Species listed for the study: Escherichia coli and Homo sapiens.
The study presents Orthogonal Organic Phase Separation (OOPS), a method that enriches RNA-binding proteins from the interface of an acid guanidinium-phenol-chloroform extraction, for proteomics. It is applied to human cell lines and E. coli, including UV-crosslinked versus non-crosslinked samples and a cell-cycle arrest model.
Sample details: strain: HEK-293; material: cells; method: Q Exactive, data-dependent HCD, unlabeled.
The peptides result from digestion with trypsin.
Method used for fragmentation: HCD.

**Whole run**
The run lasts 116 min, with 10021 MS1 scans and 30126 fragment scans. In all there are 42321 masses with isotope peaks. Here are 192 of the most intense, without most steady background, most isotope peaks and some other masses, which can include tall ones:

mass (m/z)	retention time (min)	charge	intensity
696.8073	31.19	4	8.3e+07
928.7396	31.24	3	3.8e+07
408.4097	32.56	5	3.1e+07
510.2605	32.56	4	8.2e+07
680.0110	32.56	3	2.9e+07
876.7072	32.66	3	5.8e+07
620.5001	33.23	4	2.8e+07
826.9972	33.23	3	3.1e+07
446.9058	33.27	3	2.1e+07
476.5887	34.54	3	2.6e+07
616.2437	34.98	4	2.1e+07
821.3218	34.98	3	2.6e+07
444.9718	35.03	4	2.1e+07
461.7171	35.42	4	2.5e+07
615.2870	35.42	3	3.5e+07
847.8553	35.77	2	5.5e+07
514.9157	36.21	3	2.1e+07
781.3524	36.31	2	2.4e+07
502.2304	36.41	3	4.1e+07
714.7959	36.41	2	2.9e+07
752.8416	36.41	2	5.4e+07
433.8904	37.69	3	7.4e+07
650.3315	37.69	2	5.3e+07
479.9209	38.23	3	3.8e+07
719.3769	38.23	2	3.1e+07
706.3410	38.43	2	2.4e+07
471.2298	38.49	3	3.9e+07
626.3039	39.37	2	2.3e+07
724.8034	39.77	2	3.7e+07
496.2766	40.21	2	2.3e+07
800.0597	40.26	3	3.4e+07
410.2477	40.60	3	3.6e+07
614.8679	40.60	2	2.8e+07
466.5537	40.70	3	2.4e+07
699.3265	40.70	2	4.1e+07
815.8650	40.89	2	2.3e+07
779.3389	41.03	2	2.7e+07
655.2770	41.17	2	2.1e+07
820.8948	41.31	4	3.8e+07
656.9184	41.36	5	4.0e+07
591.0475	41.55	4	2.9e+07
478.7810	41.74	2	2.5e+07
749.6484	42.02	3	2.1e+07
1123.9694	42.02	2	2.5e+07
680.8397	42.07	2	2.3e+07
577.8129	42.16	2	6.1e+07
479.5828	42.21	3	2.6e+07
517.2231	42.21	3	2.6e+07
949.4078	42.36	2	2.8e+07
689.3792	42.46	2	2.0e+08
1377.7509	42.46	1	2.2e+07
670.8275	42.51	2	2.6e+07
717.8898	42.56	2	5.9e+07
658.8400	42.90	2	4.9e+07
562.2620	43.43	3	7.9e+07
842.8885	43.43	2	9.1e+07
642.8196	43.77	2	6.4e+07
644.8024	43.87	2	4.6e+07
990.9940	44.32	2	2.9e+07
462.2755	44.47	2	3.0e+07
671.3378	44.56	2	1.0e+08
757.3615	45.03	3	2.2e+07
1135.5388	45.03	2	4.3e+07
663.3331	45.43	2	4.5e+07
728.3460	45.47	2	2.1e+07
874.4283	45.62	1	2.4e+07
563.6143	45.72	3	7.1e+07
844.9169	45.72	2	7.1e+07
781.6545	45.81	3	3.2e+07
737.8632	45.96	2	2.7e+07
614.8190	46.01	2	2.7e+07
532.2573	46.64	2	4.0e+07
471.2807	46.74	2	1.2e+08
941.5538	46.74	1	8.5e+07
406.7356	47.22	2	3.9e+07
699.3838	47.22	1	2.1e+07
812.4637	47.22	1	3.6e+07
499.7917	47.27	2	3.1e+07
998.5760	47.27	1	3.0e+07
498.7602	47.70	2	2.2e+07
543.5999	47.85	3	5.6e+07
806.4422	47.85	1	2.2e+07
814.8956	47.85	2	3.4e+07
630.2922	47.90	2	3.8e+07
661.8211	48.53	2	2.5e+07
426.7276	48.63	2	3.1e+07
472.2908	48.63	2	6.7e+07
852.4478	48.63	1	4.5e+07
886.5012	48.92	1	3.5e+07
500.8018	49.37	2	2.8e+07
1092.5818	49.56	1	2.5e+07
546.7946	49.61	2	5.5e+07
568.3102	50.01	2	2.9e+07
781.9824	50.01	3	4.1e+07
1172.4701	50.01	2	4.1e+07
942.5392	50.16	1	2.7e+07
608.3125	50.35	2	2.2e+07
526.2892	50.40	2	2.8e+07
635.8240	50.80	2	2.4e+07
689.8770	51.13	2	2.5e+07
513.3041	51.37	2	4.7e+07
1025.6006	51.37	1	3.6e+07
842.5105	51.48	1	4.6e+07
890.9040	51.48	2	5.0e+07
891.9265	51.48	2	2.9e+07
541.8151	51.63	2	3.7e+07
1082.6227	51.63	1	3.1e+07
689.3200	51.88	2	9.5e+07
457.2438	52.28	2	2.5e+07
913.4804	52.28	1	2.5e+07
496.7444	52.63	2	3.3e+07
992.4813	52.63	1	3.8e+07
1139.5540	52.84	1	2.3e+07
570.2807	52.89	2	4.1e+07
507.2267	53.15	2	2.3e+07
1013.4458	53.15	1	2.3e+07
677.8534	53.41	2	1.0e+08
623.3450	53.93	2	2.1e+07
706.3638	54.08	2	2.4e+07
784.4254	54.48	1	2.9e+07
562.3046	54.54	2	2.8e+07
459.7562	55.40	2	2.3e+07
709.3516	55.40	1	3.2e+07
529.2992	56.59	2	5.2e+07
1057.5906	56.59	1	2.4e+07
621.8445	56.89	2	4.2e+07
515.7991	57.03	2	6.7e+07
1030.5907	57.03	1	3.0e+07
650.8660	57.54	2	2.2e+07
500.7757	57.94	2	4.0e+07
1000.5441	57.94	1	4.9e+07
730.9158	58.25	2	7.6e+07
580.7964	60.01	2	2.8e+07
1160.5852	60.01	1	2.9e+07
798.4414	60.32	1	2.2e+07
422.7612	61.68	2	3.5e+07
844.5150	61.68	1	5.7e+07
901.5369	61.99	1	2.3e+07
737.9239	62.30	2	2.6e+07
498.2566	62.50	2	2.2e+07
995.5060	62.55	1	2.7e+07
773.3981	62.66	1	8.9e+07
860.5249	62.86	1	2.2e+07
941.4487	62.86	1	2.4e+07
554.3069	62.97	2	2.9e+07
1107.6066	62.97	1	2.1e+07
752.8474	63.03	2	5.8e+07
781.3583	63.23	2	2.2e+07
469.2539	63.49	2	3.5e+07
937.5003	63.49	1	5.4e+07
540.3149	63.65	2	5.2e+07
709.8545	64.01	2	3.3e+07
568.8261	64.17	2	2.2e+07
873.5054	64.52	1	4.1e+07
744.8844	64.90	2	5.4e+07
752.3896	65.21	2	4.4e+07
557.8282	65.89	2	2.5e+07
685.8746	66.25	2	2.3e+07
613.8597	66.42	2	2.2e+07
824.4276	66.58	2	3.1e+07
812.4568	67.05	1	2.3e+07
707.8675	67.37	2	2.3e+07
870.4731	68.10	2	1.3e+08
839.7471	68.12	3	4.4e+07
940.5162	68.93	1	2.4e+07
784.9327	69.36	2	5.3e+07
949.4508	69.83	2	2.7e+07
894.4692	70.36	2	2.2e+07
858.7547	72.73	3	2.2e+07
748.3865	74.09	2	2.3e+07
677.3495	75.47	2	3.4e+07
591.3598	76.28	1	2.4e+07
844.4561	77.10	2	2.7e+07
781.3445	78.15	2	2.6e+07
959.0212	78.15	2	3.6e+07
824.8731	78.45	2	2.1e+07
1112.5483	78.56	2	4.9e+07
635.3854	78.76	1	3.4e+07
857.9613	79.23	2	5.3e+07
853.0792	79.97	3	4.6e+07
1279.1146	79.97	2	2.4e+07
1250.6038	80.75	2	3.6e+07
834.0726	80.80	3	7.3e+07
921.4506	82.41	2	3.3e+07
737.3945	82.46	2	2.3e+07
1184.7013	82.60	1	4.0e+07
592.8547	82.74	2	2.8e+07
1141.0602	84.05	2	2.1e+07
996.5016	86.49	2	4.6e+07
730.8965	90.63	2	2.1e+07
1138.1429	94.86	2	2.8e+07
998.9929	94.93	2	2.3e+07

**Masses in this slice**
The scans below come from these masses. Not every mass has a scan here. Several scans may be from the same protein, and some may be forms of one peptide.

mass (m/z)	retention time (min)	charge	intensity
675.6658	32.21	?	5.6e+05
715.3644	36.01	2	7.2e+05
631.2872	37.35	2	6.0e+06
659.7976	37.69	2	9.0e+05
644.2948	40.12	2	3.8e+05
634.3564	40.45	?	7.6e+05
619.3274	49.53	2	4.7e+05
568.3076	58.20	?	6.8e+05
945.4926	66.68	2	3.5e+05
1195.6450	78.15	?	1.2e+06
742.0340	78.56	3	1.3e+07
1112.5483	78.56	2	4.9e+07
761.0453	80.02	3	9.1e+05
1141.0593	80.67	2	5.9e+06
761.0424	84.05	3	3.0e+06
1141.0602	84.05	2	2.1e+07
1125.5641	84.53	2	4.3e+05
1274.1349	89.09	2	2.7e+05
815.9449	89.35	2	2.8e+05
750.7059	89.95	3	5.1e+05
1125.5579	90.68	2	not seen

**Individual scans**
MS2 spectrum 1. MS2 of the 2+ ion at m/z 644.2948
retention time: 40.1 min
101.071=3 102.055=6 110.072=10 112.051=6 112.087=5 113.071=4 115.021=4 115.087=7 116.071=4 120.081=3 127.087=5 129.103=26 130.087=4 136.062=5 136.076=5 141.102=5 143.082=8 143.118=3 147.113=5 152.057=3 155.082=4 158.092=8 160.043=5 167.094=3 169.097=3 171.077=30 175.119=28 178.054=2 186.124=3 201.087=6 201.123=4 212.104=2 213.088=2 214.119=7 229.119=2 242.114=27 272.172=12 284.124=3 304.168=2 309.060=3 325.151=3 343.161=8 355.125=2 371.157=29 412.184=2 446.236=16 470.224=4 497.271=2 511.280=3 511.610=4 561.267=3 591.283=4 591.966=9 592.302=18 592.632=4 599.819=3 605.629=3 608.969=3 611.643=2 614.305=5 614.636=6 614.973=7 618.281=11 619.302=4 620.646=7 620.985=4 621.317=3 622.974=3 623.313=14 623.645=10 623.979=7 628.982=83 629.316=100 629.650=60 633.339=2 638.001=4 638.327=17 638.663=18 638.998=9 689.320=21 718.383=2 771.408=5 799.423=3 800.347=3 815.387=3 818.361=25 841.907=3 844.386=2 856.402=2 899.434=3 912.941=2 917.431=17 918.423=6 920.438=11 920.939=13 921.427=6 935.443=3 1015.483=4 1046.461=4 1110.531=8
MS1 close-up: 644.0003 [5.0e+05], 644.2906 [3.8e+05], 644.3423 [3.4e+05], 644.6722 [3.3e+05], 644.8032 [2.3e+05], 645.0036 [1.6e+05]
Plausible peptides:
1) [Delta:H(2)C(2)]-SGAEVEAGDAAER | 85%
Interpreted peaks: imm. E (102.055), imm. R-NH3 (112.087), a2 (143.082), y1-NH3 (158.092), b2 (171.077), y1 (175.119), a3 (214.119), b3 (242.114), a4 (343.161), b4 (371.157), y4 (446.236), b5 (470.224), y5 (561.267), y6 (618.281), y7 (689.320), y8-H2O (800.347), y8 (818.361), y9-H2O (899.434), y9 (917.431), y10 (1046.461)

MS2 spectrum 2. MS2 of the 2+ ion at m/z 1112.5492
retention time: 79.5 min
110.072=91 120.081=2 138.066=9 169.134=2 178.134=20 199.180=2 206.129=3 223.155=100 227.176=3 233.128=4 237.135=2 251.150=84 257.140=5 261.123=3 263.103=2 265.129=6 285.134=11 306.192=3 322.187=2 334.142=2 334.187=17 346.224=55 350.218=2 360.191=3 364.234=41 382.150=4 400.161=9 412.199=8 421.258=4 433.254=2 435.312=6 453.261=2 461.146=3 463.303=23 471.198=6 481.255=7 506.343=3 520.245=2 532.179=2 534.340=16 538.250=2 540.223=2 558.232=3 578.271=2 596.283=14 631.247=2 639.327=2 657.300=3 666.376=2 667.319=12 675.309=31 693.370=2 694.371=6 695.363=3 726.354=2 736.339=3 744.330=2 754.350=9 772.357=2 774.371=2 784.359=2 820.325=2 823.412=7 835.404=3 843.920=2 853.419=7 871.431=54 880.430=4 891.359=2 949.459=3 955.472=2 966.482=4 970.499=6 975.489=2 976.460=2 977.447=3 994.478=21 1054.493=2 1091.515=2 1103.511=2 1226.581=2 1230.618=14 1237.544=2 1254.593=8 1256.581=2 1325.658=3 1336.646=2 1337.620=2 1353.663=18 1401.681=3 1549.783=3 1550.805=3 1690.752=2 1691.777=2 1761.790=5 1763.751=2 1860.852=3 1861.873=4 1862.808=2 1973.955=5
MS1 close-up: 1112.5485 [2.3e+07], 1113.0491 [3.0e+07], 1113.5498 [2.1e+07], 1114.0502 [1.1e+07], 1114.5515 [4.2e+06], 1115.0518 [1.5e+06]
Plausible peptides:
1) HIIVAC[Carbamidomethyl]EGNPYVPVHFDASV | 99%
Interpreted peaks: imm. H (110.072), imm. F (120.081), II-CO internal (199.180), a2 (223.155), II internal (227.176), PY-CO internal (233.128), VH internal (237.135), b2 (251.150), HF-CO internal (257.140), PY internal (261.123), FD internal (263.103), HF internal (285.134), FDA internal (334.142), PVH internal (334.187), b3-H2O (346.224), PYV internal (360.191), b3 (364.234), HFD internal (400.161), VPVH internal (433.254), C[Carbamidomethyl]EGN internal (461.146), b4 (463.303), HFDA internal (471.198), PVHF internal (481.255), a5 (506.343), y5-H2O (520.245), b5 (534.340), y5 (538.250), PVHFD internal (596.283), y6-H2O (657.300), a6 (666.376), PVHFDA internal (667.319), y6 (675.309), PYVPVH internal (693.370), b6 (694.371), y7 (774.371), b7 (823.412), b15-NH3++ (835.404), b15++ (843.920), y8-H2O (853.419), y8 (871.431), b8 (880.430), a9 (966.482), y9 (970.499), b9-H2O (976.460), b9-NH3 (977.447), b9 (994.478), y11 (1230.618), b11 (1254.593), a12 (1325.658), b12-NH3 (1336.646), b12 (1353.663), y13 (1401.681), b14 (1549.783), y15 (1690.752), y16 (1761.790), y17 (1860.852), y18 (1973.955)

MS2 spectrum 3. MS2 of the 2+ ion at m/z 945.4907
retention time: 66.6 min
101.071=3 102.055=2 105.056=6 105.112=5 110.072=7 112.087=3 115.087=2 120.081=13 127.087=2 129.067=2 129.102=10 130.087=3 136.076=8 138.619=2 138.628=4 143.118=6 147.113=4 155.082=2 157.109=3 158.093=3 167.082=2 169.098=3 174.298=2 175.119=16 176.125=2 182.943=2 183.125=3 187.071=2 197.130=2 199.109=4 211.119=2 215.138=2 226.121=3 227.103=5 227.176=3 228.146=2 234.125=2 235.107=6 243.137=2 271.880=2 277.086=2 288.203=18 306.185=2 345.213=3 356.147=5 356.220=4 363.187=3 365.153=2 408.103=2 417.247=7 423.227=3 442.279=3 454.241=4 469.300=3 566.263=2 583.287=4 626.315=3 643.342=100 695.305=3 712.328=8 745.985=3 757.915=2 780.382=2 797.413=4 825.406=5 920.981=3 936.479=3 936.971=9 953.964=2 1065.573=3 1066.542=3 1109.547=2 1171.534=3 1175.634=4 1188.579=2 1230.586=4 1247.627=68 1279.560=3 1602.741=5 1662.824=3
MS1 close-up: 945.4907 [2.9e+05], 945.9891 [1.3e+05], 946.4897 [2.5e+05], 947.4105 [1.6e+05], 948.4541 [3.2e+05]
Plausible peptides:
1) RAPEEELPPLDPEEIR | 99%
Interpreted peaks: imm. E (102.055), imm. R-NH3 (112.087), y1-H2O (157.109), y1-NH3 (158.093), AP internal (169.098), y1 (175.119), PE-CO internal (199.109), b2-NH3 (211.119), PE internal (227.103), b2 (228.146), y2 (288.203), PEE internal (356.147), y3 (417.247), PPLD internal (423.227), b4 (454.241), b5-NH3 (566.263), b5 (583.287), y5-NH3 (626.315), y5 (643.342), b6-NH3 (695.305), b6 (712.328), a7 (797.413), b7 (825.406), prec-H2O++ (936.479), prec-NH3++ (936.971), b11-NH3 (1230.586), b11 (1247.627), y14 (1662.824)

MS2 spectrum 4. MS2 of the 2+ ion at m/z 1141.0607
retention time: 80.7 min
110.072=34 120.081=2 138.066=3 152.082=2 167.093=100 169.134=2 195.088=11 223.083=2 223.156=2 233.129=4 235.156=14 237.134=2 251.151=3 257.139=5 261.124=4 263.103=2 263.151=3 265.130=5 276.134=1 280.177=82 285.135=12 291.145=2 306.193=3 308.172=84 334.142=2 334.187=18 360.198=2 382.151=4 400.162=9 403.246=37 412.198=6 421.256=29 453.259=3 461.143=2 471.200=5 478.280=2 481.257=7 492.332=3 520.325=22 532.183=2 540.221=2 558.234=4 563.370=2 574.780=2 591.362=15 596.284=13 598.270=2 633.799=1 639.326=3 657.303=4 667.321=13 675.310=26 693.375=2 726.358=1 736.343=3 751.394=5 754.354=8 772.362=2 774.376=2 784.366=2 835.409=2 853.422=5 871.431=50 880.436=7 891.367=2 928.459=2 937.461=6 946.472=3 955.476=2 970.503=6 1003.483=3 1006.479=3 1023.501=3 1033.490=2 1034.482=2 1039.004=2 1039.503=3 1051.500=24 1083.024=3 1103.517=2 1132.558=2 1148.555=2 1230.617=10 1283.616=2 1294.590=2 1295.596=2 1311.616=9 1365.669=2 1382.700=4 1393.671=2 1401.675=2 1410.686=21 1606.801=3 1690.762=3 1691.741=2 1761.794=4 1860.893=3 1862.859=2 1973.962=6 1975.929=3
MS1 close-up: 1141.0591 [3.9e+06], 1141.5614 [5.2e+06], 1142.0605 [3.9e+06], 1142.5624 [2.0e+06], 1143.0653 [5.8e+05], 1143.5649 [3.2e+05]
Relative to scan 2, the neutral mass is about 57.02 Da heavier. Shared peaks include that scan's y7, y8, y9, y11, y13, y15, y16 and y18. Moved by the same mass: scan 2's b2 to 308.172, b3 to 421.256, b4 to 520.325, b5 to 591.362, b6 to 751.394.
Plausible peptides:
1) H[Carbamidomethyl]IIVAC[Carbamidomethyl]EGNPYVPVHFDASV | 60%
2) [Carbamidomethyl]-HIIVAC[Carbamidomethyl]EGNPYVPVHFDASV | 30%
Interpreted peaks, taking the likeliest candidate: imm. H (110.072), imm. F (120.081), a1 (167.093), PY-CO internal (233.129), VH internal (237.134), HF-CO internal (257.139), PY internal (261.124), FD internal (263.103), a2 (280.177), HF internal (285.135), b2 (308.172), FDA internal (334.142), PVH internal (334.187), HFD internal (400.162), b3-H2O (403.246), b3 (421.256), C[Carbamidomethyl]EGN internal (461.143), HFDA internal (471.200), PVHF internal (481.257), a4 (492.332), b4 (520.325), a5 (563.370), b10++ (574.780), b5 (591.362), PVHFD internal (596.284), y6-H2O (657.303), PVHFDA internal (667.321), y6 (675.310), PYVPVH internal (693.375), b6 (751.394), y7 (774.376), y8-H2O (853.422), y8 (871.431), b7 (880.436), b8 (937.461), y9 (970.503), b17++ (1003.483), a9 (1023.501), b9-H2O (1033.490), b9-NH3 (1034.482), b18++ (1039.004), b18++ iso1 (1039.503), b9 (1051.500), b10 (1148.555), y11 (1230.617), a11 (1283.616), b11-NH3 (1294.590), b11-NH3 iso1 (1295.596), b11 (1311.616), b12-NH3 (1393.671), y13 (1401.675), b12 (1410.686), b14 (1606.801), y15 (1690.762), y16 (1761.794), y18 (1973.962)

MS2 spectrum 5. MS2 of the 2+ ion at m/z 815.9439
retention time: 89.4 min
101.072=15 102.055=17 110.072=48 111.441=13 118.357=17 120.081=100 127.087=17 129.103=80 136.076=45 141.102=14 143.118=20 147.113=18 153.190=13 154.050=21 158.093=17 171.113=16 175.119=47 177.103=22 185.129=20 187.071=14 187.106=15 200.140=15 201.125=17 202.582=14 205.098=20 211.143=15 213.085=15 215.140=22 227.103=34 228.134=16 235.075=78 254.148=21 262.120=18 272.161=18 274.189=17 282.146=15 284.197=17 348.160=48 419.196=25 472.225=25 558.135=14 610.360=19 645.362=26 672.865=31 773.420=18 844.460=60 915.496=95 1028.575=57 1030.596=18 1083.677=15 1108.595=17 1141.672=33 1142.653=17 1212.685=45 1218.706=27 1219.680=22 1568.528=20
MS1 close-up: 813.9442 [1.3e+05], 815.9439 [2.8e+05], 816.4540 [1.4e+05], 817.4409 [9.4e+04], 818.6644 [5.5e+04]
Plausible peptides:
1) SM[Oxidation]LAALIAAQATALNR | 90%
Interpreted peaks: imm. Q (101.072), y1-NH3 (158.093), y1 (175.119), b2 (235.075), b3 (348.160), b4 (419.196), b5-H2O (472.225), y6 (645.362), y7 (773.420), y8 (844.460), y9 (915.496), y10 (1028.575), y11 (1141.672), y12 (1212.685)

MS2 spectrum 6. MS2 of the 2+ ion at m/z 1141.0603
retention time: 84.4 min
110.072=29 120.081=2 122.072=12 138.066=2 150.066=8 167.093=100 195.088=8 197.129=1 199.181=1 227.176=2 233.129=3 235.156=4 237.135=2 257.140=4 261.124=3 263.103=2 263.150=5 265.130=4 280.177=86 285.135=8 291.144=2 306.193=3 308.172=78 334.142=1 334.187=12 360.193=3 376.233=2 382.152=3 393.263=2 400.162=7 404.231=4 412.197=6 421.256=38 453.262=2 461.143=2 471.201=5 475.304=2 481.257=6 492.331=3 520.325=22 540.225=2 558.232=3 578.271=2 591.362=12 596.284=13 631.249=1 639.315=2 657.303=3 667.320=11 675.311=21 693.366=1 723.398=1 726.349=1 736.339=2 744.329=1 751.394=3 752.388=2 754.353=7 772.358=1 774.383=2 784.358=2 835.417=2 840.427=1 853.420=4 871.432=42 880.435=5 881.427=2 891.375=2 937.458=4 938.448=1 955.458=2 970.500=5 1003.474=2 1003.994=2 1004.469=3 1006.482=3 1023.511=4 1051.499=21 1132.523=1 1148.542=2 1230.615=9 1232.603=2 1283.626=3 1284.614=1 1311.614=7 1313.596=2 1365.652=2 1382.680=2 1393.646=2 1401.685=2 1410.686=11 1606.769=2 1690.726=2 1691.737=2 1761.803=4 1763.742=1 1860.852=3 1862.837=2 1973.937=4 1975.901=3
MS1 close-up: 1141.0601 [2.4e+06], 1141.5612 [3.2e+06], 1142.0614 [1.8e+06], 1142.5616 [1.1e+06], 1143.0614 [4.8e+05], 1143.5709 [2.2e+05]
Relative to scan 2, this peptide measures about 57.02 Da heavier. Recurring here: that scan's y7, y8, y9, y11, y13, y16, y17 and y18. Shifted by that mass: scan 2's b2 to 308.172, b3 to 421.256, b4 to 520.325, b5 to 591.362, b6 to 751.394.
Plausible peptides:
1) [Carbamidomethyl]-HIIVAC[Carbamidomethyl]EGNPYVPVHFDASV | 80%
2) H[Carbamidomethyl]IIVAC[Carbamidomethyl]EGNPYVPVHFDASV | 10%
Interpreted peaks, taking the likeliest candidate: imm. H (110.072), imm. F (120.081), a1 (167.093), b1 (195.088), VP internal (197.129), II-CO internal (199.181), II internal (227.176), PY-CO internal (233.129), VH internal (237.135), HF-CO internal (257.140), PY internal (261.124), FD internal (263.103), a2 (280.177), HF internal (285.135), b2 (308.172), FDA internal (334.142), PVH internal (334.187), PYV internal (360.193), a3 (393.263), HFD internal (400.162), b3 (421.256), C[Carbamidomethyl]EGN internal (461.143), HFDA internal (471.201), PVHF internal (481.257), a4 (492.331), b4 (520.325), b5 (591.362), PVHFD internal (596.284), y6-H2O (657.303), PVHFDA internal (667.320), y6 (675.311), a6 (723.398), b6 (751.394), y7 (774.383), y8-H2O (853.420), y8 (871.432), b7 (880.435), b8 (937.458), y9 (970.500), a9 (1023.511), b9 (1051.499), b10 (1148.542), y11 (1230.615), a11 (1283.626), b11 (1311.614), b12-NH3 (1393.646), y13 (1401.685), b12 (1410.686), y16 (1761.803), y17 (1860.852), y18 (1973.937)

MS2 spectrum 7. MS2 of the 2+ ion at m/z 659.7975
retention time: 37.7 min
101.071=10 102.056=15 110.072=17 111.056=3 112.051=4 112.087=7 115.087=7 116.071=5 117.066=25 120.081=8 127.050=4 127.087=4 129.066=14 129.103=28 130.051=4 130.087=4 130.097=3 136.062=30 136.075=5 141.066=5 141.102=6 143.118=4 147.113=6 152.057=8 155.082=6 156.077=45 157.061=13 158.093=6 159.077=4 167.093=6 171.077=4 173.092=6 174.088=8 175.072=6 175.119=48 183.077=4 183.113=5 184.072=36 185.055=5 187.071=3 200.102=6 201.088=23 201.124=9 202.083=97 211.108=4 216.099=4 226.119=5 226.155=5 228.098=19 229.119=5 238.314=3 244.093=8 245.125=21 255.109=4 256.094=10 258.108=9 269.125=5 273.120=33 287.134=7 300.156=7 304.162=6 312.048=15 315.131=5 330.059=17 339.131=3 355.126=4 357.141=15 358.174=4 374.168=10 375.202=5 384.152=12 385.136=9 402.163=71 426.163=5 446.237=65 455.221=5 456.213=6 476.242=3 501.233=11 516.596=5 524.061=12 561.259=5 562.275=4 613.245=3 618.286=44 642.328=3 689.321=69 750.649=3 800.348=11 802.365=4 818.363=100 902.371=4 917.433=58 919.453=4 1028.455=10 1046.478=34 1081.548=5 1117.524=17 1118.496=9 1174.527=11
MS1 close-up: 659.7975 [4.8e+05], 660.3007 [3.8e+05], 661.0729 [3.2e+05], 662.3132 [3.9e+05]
Against scan 1, the neutral mass is about 31.01 Da heavier. The peaks in common include that scan's y1, y4, y5, y6, y7, y8, y9 and y10. Shifted by that mass: scan 1's b2 to 202.083, b3 to 273.120, b4 to 402.163, b5 to 501.233.
Plausible peptides:
1) [Carbamidomethyl]-SGAEVEAGDAAER | 85%
Interpreted peaks: GA-CO internal (101.071), imm. E (102.056), imm. R-NH3 (112.087), a1 (117.066), GA internal (129.066), y1-NH3 (158.093), DA-CO internal (159.077), AE-CO internal (173.092), a2 (174.088), y1 (175.119), AE-H2O internal (183.077), b2-H2O (184.072), DA internal (187.071), AE internal (201.088), EV-CO internal (201.124), b2 (202.083), EV-H2O internal (211.108), EV internal (229.119), AGD internal (244.093), a3 (245.125), b3-H2O (255.109), GAE internal (258.108), b3 (273.120), y2-NH3 (287.134), AEV internal (300.156), y2 (304.162), AGDA internal (315.131), y3-NH3 (358.174), a4 (374.168), y3 (375.202), b4-H2O (384.152), b4 (402.163), y4 (446.237), b5 (501.233), y5 (561.259), y6 (618.286), y7 (689.321), y8-H2O (800.348), y8 (818.363), y9 (917.433), y10 (1046.478), y11 (1117.524), y12 (1174.527)

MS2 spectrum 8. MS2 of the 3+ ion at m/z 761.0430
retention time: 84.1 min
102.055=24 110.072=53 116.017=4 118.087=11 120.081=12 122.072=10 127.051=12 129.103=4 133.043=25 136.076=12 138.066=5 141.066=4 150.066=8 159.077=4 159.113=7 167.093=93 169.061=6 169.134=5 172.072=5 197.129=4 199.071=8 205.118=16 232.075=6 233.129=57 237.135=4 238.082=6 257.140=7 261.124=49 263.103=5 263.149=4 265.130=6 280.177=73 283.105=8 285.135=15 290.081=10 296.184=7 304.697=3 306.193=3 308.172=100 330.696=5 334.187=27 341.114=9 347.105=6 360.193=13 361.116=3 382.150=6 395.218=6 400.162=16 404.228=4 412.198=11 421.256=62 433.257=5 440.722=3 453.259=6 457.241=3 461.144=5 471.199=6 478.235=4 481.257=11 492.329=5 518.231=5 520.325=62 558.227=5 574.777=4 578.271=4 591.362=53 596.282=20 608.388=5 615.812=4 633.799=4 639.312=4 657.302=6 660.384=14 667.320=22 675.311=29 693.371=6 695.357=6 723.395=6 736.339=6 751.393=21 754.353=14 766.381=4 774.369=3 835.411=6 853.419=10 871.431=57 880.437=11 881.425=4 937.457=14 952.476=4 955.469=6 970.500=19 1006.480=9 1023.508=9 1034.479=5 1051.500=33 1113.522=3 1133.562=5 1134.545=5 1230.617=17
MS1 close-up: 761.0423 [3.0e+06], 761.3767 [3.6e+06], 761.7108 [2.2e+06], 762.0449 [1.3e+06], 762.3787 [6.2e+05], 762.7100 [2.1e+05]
Compared with scan 2, the neutral mass is about 57.02 Da heavier. Recurring here: scan 2's y6, y8, y9 and y11. Shifted by that mass: that scan's b2 to 308.172, b3 to 421.256, b4 to 520.325, b5 to 591.362, b6 to 751.393.
Plausible peptides:
1) [Carbamidomethyl]-HIIVAC[Carbamidomethyl]EGNPYVPVHFDASV | 65%
2) H[Carbamidomethyl]IIVAC[Carbamidomethyl]EGNPYVPVHFDASV | 10%
Interpreted peaks, taking the likeliest candidate: imm. E (102.055), imm. H (110.072), y1 (118.087), imm. F (120.081), imm. C(cam) (133.043), imm. Y (136.076), AS-H2O internal (141.066), AS internal (159.077), a1 (167.093), VP-CO internal (169.134), GN internal (172.072), VP internal (197.129), y2 (205.118), AC[Carbamidomethyl] internal (232.075), PY-CO internal (233.129), VH internal (237.135), HF-CO internal (257.140), PY internal (261.124), FD internal (263.103), a2 (280.177), HF internal (285.135), C[Carbamidomethyl]E internal (290.081), b5++ (296.184), b2 (308.172), PVH internal (334.187), C[Carbamidomethyl]EG internal (347.105), PYV internal (360.193), AC[Carbamidomethyl]E internal (361.116), HFD internal (400.162), b3 (421.256), VPVH internal (433.257), b7++ (440.722), C[Carbamidomethyl]EGN internal (461.144), HFDA internal (471.199), PVHF internal (481.257), a4 (492.329), b4 (520.325), b10++ (574.777), b5 (591.362), PVHFD internal (596.282), y11++ (615.812), y6-H2O (657.302), PVHFDA internal (667.320), y6 (675.311), PYVPVH internal (693.371), a6 (723.395), b6 (751.393), y8-H2O (853.419), y8 (871.431), b7 (880.437), b8 (937.457), y9 (970.500), a9 (1023.508), b9-NH3 (1034.479), b9 (1051.500), y10 (1133.562), y11 (1230.617)

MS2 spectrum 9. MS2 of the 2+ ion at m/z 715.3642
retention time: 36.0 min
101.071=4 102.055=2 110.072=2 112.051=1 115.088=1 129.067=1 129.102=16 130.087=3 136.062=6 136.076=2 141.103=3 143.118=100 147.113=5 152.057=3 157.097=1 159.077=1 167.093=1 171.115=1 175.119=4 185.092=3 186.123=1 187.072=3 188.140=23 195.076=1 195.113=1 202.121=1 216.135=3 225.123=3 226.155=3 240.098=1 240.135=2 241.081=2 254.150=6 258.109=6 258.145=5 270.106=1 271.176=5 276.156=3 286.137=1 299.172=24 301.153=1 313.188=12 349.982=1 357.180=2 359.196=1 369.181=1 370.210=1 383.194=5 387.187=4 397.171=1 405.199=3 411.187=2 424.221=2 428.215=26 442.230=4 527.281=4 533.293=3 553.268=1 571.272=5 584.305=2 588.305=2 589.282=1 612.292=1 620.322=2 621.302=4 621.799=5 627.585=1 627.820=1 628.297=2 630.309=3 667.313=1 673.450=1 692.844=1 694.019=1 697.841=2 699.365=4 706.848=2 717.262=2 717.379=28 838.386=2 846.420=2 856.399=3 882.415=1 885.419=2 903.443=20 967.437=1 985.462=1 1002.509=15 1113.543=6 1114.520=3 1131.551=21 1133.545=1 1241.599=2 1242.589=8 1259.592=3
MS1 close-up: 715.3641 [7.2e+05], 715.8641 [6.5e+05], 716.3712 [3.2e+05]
Plausible peptides:
1) [Carbamidomethyl]-IQEVGEPSKEEK | 85%
Interpreted peaks: imm. Q (101.071), imm. E (102.055), y1-H2O (129.102), y1-NH3 (130.087), a1 (143.118), y1 (147.113), VG internal (157.097), GE-CO internal (159.077), b1 (171.115), PS internal (185.092), GE internal (187.072), SK-CO internal (188.140), SK internal (216.135), QE-H2O internal (240.098), QE internal (258.109), y2-H2O (258.145), a2 (271.176), y2 (276.156), b2 (299.172), PSK internal (313.188), QEV internal (357.180), y6++ (359.196), VGEP internal (383.194), y3-H2O (387.187), y3 (405.199), b3-NH3 (411.187), b3 (428.215), EPSK internal (442.230), b4 (527.281), y4 (533.293), PSKEE internal (571.272), b5 (584.305), y5 (620.322), y11-H2O++ (621.302), y11-NH3++ (621.799), y11++ (630.309), y6-H2O (699.365), prec-NH3++ (706.848), y6 (717.379), y7 (846.420), y8 (903.443), y9 (1002.509), y10-H2O (1113.543), y10-NH3 (1114.520), y10 (1131.551), y11-H2O (1241.599), y11-NH3 (1242.589)

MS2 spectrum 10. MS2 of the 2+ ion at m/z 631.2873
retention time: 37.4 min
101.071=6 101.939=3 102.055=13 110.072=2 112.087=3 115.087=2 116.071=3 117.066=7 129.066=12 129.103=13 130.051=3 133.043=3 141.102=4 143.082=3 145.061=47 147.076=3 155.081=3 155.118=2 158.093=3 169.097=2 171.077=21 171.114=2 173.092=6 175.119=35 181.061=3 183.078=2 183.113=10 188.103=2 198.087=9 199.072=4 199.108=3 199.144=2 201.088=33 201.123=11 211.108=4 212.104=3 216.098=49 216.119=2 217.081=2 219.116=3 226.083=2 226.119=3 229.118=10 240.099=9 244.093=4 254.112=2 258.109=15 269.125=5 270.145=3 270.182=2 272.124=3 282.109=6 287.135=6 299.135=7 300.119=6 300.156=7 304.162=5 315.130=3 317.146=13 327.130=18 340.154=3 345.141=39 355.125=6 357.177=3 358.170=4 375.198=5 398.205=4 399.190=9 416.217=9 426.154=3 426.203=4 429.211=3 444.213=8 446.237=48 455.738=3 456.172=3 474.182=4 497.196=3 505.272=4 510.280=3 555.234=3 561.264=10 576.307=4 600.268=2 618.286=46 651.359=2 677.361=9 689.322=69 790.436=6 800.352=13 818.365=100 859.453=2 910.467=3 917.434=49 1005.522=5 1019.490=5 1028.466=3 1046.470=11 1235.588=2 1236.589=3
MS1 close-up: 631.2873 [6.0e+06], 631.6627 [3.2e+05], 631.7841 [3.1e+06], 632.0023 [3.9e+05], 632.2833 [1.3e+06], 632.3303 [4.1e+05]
Against scan 7, the neutral mass is about 57.02 Da lighter. The peaks in common include that scan's y3, y4, y5, y6, y7, y8, y9 and y10. Shifted by that mass: that scan's b2 to 145.061, b3 to 216.098, b4 to 345.141, b5 to 444.213.
Plausible peptides:
1) SGAEVEAGDAAER | 99%
Interpreted peaks: GA-CO internal (101.071), imm. E (102.055), imm. R-NH3 (112.087), AA-CO internal (115.087), a2 (117.066), GA internal (129.066), AA internal (143.082), b2 (145.061), y1-NH3 (158.093), AE-CO internal (173.092), y1 (175.119), AE-H2O internal (183.078), a3 (188.103), b3-H2O (198.087), AE internal (201.088), EV-CO internal (201.123), EV-H2O internal (211.108), b3 (216.098), EV internal (229.118), GAE-H2O internal (240.099), AGD internal (244.093), AAE-H2O internal (254.112), GAE internal (258.109), AAE internal (272.124), y2-NH3 (287.135), AEV internal (300.156), y2 (304.162), AGDA internal (315.130), a4 (317.146), b4-H2O (327.130), b4 (345.141), GAEV internal (357.177), y3-NH3 (358.170), y3 (375.198), a5 (416.217), b5-H2O (426.203), y4-NH3 (429.211), b5 (444.213), y4 (446.237), y5 (561.264), y6 (618.286), y7 (689.322), y8-H2O (800.352), y8 (818.365), y9 (917.434), y10-H2O (1028.466), y10 (1046.470)

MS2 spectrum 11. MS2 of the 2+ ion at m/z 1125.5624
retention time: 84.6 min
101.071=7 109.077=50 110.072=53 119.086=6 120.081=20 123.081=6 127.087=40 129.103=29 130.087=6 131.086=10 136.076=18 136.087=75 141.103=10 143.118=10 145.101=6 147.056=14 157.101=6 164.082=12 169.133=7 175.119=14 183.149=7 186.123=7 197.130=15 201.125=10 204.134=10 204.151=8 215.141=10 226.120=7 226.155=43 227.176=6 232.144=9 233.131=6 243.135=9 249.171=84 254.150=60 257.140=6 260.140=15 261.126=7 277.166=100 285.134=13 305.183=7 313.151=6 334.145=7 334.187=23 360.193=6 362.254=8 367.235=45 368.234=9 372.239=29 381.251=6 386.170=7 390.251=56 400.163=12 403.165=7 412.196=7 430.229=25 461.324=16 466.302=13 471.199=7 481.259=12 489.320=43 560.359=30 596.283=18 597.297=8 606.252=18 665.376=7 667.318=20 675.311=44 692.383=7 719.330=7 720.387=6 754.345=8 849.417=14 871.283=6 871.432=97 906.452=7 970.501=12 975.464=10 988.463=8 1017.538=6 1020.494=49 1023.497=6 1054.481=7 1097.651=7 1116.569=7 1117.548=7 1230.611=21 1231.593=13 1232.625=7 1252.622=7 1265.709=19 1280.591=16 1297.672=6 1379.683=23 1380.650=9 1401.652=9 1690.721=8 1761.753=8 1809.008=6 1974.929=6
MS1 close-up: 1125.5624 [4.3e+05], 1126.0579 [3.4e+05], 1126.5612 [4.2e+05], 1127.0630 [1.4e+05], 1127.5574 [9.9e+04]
Compared with scan 2, the neutral mass is about 26.03 Da heavier. Recurring here: that scan's y6, y8, y9 and y11. Moved by the same mass: that scan's b3 to 390.251, b4 to 489.320, b5 to 560.359, b6 to 720.387, b8 to 906.452.
Plausible peptides:
1) [Delta:H(2)C(2)]-HIIVAC[Carbamidomethyl]EGNPYVPVHFDASV | 85%
Interpreted peaks: imm. H (110.072), imm. F (120.081), imm. Y (136.076), a1 (136.087), b1 (164.082), VP-CO internal (169.133), VP internal (197.130), II internal (227.176), PY-CO internal (233.131), a2 (249.171), HF-CO internal (257.140), PY internal (261.126), b2 (277.166), HF internal (285.134), PVH internal (334.187), PYV internal (360.193), a3 (362.254), b3-H2O (372.239), b3 (390.251), HFD internal (400.163), a4 (461.324), HFDA internal (471.199), PVHF internal (481.259), b4 (489.320), b5 (560.359), PVHFD internal (596.283), PVHFDA internal (667.318), y6 (675.311), b6 (720.387), y8 (871.432), b8 (906.452), y9 (970.501), b9 (1020.494), b18++ (1023.497), b10 (1117.548), y11 (1230.611), b12 (1379.683)

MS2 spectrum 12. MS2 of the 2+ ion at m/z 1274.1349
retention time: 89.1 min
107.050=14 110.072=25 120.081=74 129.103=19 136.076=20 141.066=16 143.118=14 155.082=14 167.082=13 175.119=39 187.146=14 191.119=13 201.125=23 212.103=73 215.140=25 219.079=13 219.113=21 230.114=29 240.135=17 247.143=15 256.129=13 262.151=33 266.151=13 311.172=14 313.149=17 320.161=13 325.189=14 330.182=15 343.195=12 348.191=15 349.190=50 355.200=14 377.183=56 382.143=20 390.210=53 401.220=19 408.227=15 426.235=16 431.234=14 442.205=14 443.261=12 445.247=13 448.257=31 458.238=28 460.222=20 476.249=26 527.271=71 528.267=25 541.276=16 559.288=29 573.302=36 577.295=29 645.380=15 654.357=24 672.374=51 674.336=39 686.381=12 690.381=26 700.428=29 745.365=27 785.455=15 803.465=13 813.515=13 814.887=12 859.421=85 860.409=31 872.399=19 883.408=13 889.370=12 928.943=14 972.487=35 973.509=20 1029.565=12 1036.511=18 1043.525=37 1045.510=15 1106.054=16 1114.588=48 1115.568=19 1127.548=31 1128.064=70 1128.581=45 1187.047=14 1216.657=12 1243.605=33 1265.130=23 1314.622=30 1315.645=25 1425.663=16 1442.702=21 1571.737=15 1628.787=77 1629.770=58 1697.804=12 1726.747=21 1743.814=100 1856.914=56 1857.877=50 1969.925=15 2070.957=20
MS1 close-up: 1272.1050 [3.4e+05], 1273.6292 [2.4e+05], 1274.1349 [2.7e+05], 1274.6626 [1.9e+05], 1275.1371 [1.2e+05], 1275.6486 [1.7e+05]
Plausible peptides:
1) GTAFVTLLN[Deamidated]GEQAEAAINAFHQSR picked at isotope +1 | 90%
Interpreted peaks: imm. H (110.072), imm. F (120.081), b2-H2O (141.066), y1 (175.119), TL-CO internal (187.146), AF-CO internal (191.119), VT internal (201.125), b3-H2O (212.103), TL internal (215.140), AF internal (219.113), b3 (230.114), FV internal (247.143), y2 (262.151), TAF internal (320.161), FVT-H2O internal (330.182), FVT internal (348.191), b4 (377.183), y3 (390.210), a5 (448.257), b5-H2O (458.238), b5 (476.249), y4 (527.271), b6-H2O (559.288), b6 (577.295), b7-H2O (672.374), y5 (674.336), b7 (690.381), y6 (745.365), b8-H2O (785.455), b8 (803.465), y15++ (814.887), y7 (859.421), y16++ (872.399), y17++ (928.943), y8 (972.487), y9 (1043.525), y10 (1114.588), y11 (1243.605), prec-NH3++ (1265.130), y13-NH3 (1425.663), y13 (1442.702), y14 (1571.737), y15 (1628.787), y16-NH3 (1726.747), y16 (1743.814), y17 (1856.914)

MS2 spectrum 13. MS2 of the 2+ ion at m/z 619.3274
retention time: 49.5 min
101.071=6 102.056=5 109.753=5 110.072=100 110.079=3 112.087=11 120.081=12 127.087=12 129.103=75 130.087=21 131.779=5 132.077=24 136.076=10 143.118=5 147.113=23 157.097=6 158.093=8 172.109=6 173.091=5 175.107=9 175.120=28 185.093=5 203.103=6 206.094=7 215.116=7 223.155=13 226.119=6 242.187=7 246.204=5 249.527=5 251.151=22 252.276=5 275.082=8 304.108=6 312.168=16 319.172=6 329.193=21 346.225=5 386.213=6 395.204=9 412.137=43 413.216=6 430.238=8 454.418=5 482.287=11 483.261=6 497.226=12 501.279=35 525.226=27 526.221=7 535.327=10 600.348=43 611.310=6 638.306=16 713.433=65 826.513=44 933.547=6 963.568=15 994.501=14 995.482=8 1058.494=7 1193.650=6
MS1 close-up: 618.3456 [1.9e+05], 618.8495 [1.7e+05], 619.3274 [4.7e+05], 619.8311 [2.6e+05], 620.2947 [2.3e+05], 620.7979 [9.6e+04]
Plausible peptides:
1) [Carbamidomethyl]-GC[Carbamidomethyl]HLLVATPGR | 90%
Interpreted peaks: imm. H (110.072), imm. R-NH3 (112.087), y1-NH3 (158.093), AT internal (173.091), y1 (175.120), y2-NH3 (215.116), HL-CO internal (223.155), HL internal (251.151), b2 (275.082), y3-NH3 (312.168), y3 (329.193), b3 (412.137), y4-NH3 (413.216), y4 (430.238), y9++ (482.287), y5-H2O (483.261), a4 (497.226), y5 (501.279), b4 (525.226), y6 (600.348), b5 (638.306), y7 (713.433), y8 (826.513), y9 (963.568)

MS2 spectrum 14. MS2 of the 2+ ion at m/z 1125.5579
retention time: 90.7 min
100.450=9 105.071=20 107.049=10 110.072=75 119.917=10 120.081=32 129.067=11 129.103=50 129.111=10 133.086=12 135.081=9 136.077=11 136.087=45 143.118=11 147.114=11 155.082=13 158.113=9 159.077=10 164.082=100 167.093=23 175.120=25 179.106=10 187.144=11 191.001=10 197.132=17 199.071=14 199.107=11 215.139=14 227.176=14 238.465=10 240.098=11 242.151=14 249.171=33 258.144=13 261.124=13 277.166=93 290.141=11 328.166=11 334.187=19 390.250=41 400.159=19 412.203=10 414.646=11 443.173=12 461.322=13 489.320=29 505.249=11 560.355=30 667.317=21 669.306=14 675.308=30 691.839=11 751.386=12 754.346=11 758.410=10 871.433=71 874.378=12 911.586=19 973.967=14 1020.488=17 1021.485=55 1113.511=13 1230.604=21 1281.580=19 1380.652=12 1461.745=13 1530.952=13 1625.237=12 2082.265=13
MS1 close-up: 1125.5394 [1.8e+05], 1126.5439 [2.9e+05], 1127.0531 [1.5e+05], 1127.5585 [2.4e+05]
Plausible peptides:
1) [Delta:H(2)C(2)]-HIIVAC[Carbamidomethyl]EGNPYVPVHFDASV | 40%
Interpreted peaks: imm. H (110.072), imm. F (120.081), imm. Y (136.077), a1 (136.087), AS internal (159.077), b1 (164.082), II internal (227.176), a2 (249.171), y3-H2O (258.144), PY internal (261.124), b2 (277.166), PVH internal (334.187), b3 (390.250), HFD internal (400.159), a4 (461.322), b4 (489.320), b5 (560.355), PVHFDA internal (667.317), y6 (675.308), y8 (871.433), b9 (1020.488), y11 (1230.604)

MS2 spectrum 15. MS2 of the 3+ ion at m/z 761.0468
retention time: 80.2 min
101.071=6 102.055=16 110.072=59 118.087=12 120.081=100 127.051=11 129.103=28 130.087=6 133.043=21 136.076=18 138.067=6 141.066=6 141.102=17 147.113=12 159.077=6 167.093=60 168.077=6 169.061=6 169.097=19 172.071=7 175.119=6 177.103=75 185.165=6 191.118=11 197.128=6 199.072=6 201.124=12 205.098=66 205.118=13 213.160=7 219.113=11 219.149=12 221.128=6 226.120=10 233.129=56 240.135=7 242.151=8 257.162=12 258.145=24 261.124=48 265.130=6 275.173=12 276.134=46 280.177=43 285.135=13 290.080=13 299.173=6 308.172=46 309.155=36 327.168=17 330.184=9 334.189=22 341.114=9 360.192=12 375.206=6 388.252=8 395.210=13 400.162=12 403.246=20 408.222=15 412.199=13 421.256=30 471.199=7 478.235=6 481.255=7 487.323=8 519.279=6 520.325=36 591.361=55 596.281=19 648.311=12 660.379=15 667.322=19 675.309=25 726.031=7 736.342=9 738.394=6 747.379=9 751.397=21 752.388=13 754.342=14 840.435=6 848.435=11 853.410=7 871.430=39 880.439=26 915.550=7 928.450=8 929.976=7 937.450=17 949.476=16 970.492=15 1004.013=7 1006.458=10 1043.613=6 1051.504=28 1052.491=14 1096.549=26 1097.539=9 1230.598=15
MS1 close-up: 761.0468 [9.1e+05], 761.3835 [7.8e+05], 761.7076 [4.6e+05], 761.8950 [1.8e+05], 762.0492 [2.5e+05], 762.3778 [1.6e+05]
Relative to scan 2, the neutral mass is about 57.03 Da heavier. The peaks in common include scan 2's y6, y8, y9 and y11. Shifted by that mass: that scan's b4 to 520.325, b5 to 591.361, b6 to 751.397, b7 to 880.439, b8 to 937.450.
Plausible peptides:
1) [Carbamidomethyl]-HIIVAC[Carbamidomethyl]EGNPYVPVHFDASV | 55%
2) H[Carbamidomethyl]IIVAC[Carbamidomethyl]EGNPYVPVHFDASV | 15%
Interpreted peaks, taking the likeliest candidate: imm. E (102.055), imm. H (110.072), y1 (118.087), imm. F (120.081), imm. C(cam) (133.043), imm. Y (136.076), a1 (167.093), y2 (205.118), y3-H2O (258.145), a2 (280.177), b2 (308.172), PVH internal (334.189), PYV internal (360.192), HFD internal (400.162), b3-H2O (403.246), b3 (421.256), HFDA internal (471.199), PVHF internal (481.255), b4 (520.325), b5 (591.361), PVHFD internal (596.281), PVHFDA internal (667.322), y6 (675.309), b6 (751.397), y8-H2O (853.410), y8 (871.430), b7 (880.439), b8 (937.450), y9 (970.492), b9 (1051.504), y11 (1230.598)

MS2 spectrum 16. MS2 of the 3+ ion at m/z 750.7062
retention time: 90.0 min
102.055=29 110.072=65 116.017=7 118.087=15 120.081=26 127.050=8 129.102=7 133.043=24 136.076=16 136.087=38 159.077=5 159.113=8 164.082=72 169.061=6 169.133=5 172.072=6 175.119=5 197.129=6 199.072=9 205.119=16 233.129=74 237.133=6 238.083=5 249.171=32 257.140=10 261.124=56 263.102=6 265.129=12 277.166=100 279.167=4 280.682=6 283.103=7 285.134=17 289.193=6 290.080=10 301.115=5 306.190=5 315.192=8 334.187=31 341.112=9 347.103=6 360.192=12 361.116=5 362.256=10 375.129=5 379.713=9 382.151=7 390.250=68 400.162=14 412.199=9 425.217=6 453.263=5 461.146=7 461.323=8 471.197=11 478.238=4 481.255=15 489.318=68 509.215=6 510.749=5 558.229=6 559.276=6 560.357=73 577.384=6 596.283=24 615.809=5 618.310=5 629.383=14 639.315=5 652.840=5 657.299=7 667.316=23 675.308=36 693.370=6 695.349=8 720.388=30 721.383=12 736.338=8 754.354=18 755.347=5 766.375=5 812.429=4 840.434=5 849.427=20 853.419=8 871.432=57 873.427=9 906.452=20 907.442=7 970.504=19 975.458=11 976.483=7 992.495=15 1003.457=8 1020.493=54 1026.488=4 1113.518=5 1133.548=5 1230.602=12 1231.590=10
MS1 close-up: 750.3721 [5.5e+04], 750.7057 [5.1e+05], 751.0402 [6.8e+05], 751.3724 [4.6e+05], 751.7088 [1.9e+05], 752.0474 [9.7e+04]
The same neutral mass as scan 11, at another charge, but 5 min later. The peaks in common include scan 11's b5, b6, b8, b9, y6, y8, y9 and y11.
Plausible peptides:
1) [Delta:H(2)C(2)]-HIIVAC[Carbamidomethyl]EGNPYVPVHFDASV | 90%
Interpreted peaks: imm. E (102.055), imm. H (110.072), y1 (118.087), imm. F (120.081), imm. C(cam) (133.043), imm. Y (136.076), a1 (136.087), AS internal (159.077), b1 (164.082), VP-CO internal (169.133), GN internal (172.072), VP internal (197.129), y2 (205.119), PY-CO internal (233.129), VH internal (237.133), a2 (249.171), HF-CO internal (257.140), PY internal (261.124), FD internal (263.102), b2 (277.166), b5++ (280.682), EGN-H2O internal (283.103), HF internal (285.134), C[Carbamidomethyl]E internal (290.080), EGN internal (301.115), PVH internal (334.187), C[Carbamidomethyl]EG internal (347.103), PYV internal (360.192), AC[Carbamidomethyl]E internal (361.116), a3 (362.256), b3 (390.250), HFD internal (400.162), b7++ (425.217), C[Carbamidomethyl]EGN internal (461.146), a4 (461.323), HFDA internal (471.197), PVHF internal (481.255), b4 (489.318), b9++ (510.749), b10++ (559.276), b5 (560.357), PVHFD internal (596.283), y11++ (615.809), y6-H2O (657.299), PVHFDA internal (667.316), y6 (675.308), PYVPVH internal (693.370), b6 (720.388), b7 (849.427), y8-H2O (853.419), y8 (871.432), b8 (906.452), y9 (970.504), a9 (992.495), b9-NH3 (1003.457), b9 (1020.493), y10 (1133.548), y11 (1230.602)

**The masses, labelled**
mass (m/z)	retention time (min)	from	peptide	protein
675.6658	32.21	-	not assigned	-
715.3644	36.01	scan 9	[Carbamidomethyl]-IQEVGEPSKEEK	SEC62
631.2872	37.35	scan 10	SGAEVEAGDAAER	RAVER1 (or a close relative)
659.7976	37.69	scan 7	[Carbamidomethyl]-SGAEVEAGDAAER	RAVER1 (or a close relative)
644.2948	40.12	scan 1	[Delta:H(2)C(2)]-SGAEVEAGDAAER	RAVER1 (or a close relative)
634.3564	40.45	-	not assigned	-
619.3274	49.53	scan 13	[Carbamidomethyl]-GC[Carbamidomethyl]HLLVATPGR	DDX3X (or a close relative)
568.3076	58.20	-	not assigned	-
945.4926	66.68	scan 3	RAPEEELPPLDPEEIR	RAVER1 (or a close relative)
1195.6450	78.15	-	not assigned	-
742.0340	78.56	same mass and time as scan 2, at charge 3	HIIVAC[Carbamidomethyl]EGNPYVPVHFDASV	RNASE1 of Bos taurus, a contaminant
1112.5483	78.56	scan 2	HIIVAC[Carbamidomethyl]EGNPYVPVHFDASV	RNASE1 of Bos taurus, a contaminant
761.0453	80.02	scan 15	[Carbamidomethyl]-HIIVAC[Carbamidomethyl]EGNPYVPVHFDASV (uncertain)	RNASE1 of Bos taurus, a contaminant, if the peptide is right
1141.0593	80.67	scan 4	H[Carbamidomethyl]IIVAC[Carbamidomethyl]EGNPYVPVHFDASV (site uncertain)	RNASE1 of Bos taurus, a contaminant
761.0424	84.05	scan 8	[Carbamidomethyl]-HIIVAC[Carbamidomethyl]EGNPYVPVHFDASV (uncertain)	RNASE1 of Bos taurus, a contaminant, if the peptide is right
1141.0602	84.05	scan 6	[Carbamidomethyl]-HIIVAC[Carbamidomethyl]EGNPYVPVHFDASV (site uncertain)	RNASE1 of Bos taurus, a contaminant
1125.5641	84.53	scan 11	[Delta:H(2)C(2)]-HIIVAC[Carbamidomethyl]EGNPYVPVHFDASV	RNASE1 of Bos taurus, a contaminant
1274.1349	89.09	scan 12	GTAFVTLLN[Deamidated]GEQAEAAINAFHQSR picked at isotope +1	RAVER1 (or a close relative)
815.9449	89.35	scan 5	SM[Oxidation]LAALIAAQATALNR	RAVER1 (or a close relative)
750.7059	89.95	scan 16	[Delta:H(2)C(2)]-HIIVAC[Carbamidomethyl]EGNPYVPVHFDASV	RNASE1 of Bos taurus, a contaminant
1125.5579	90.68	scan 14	[Delta:H(2)C(2)]-HIIVAC[Carbamidomethyl]EGNPYVPVHFDASV (only a guess)	RNASE1 of Bos taurus, a contaminant, if the peptide is right

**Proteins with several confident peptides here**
- Scans 1, 3, 5, 7, 10 and 12: 4 peptides of Isoform 2 of Ribonucleoprotein PTB-binding 1 (RAVER1, Q8IY67-2, Homo sapiens). These scans cover residues 17-45, 94-117 and 305-320 of its 739 residues. Each could also come from a close relative.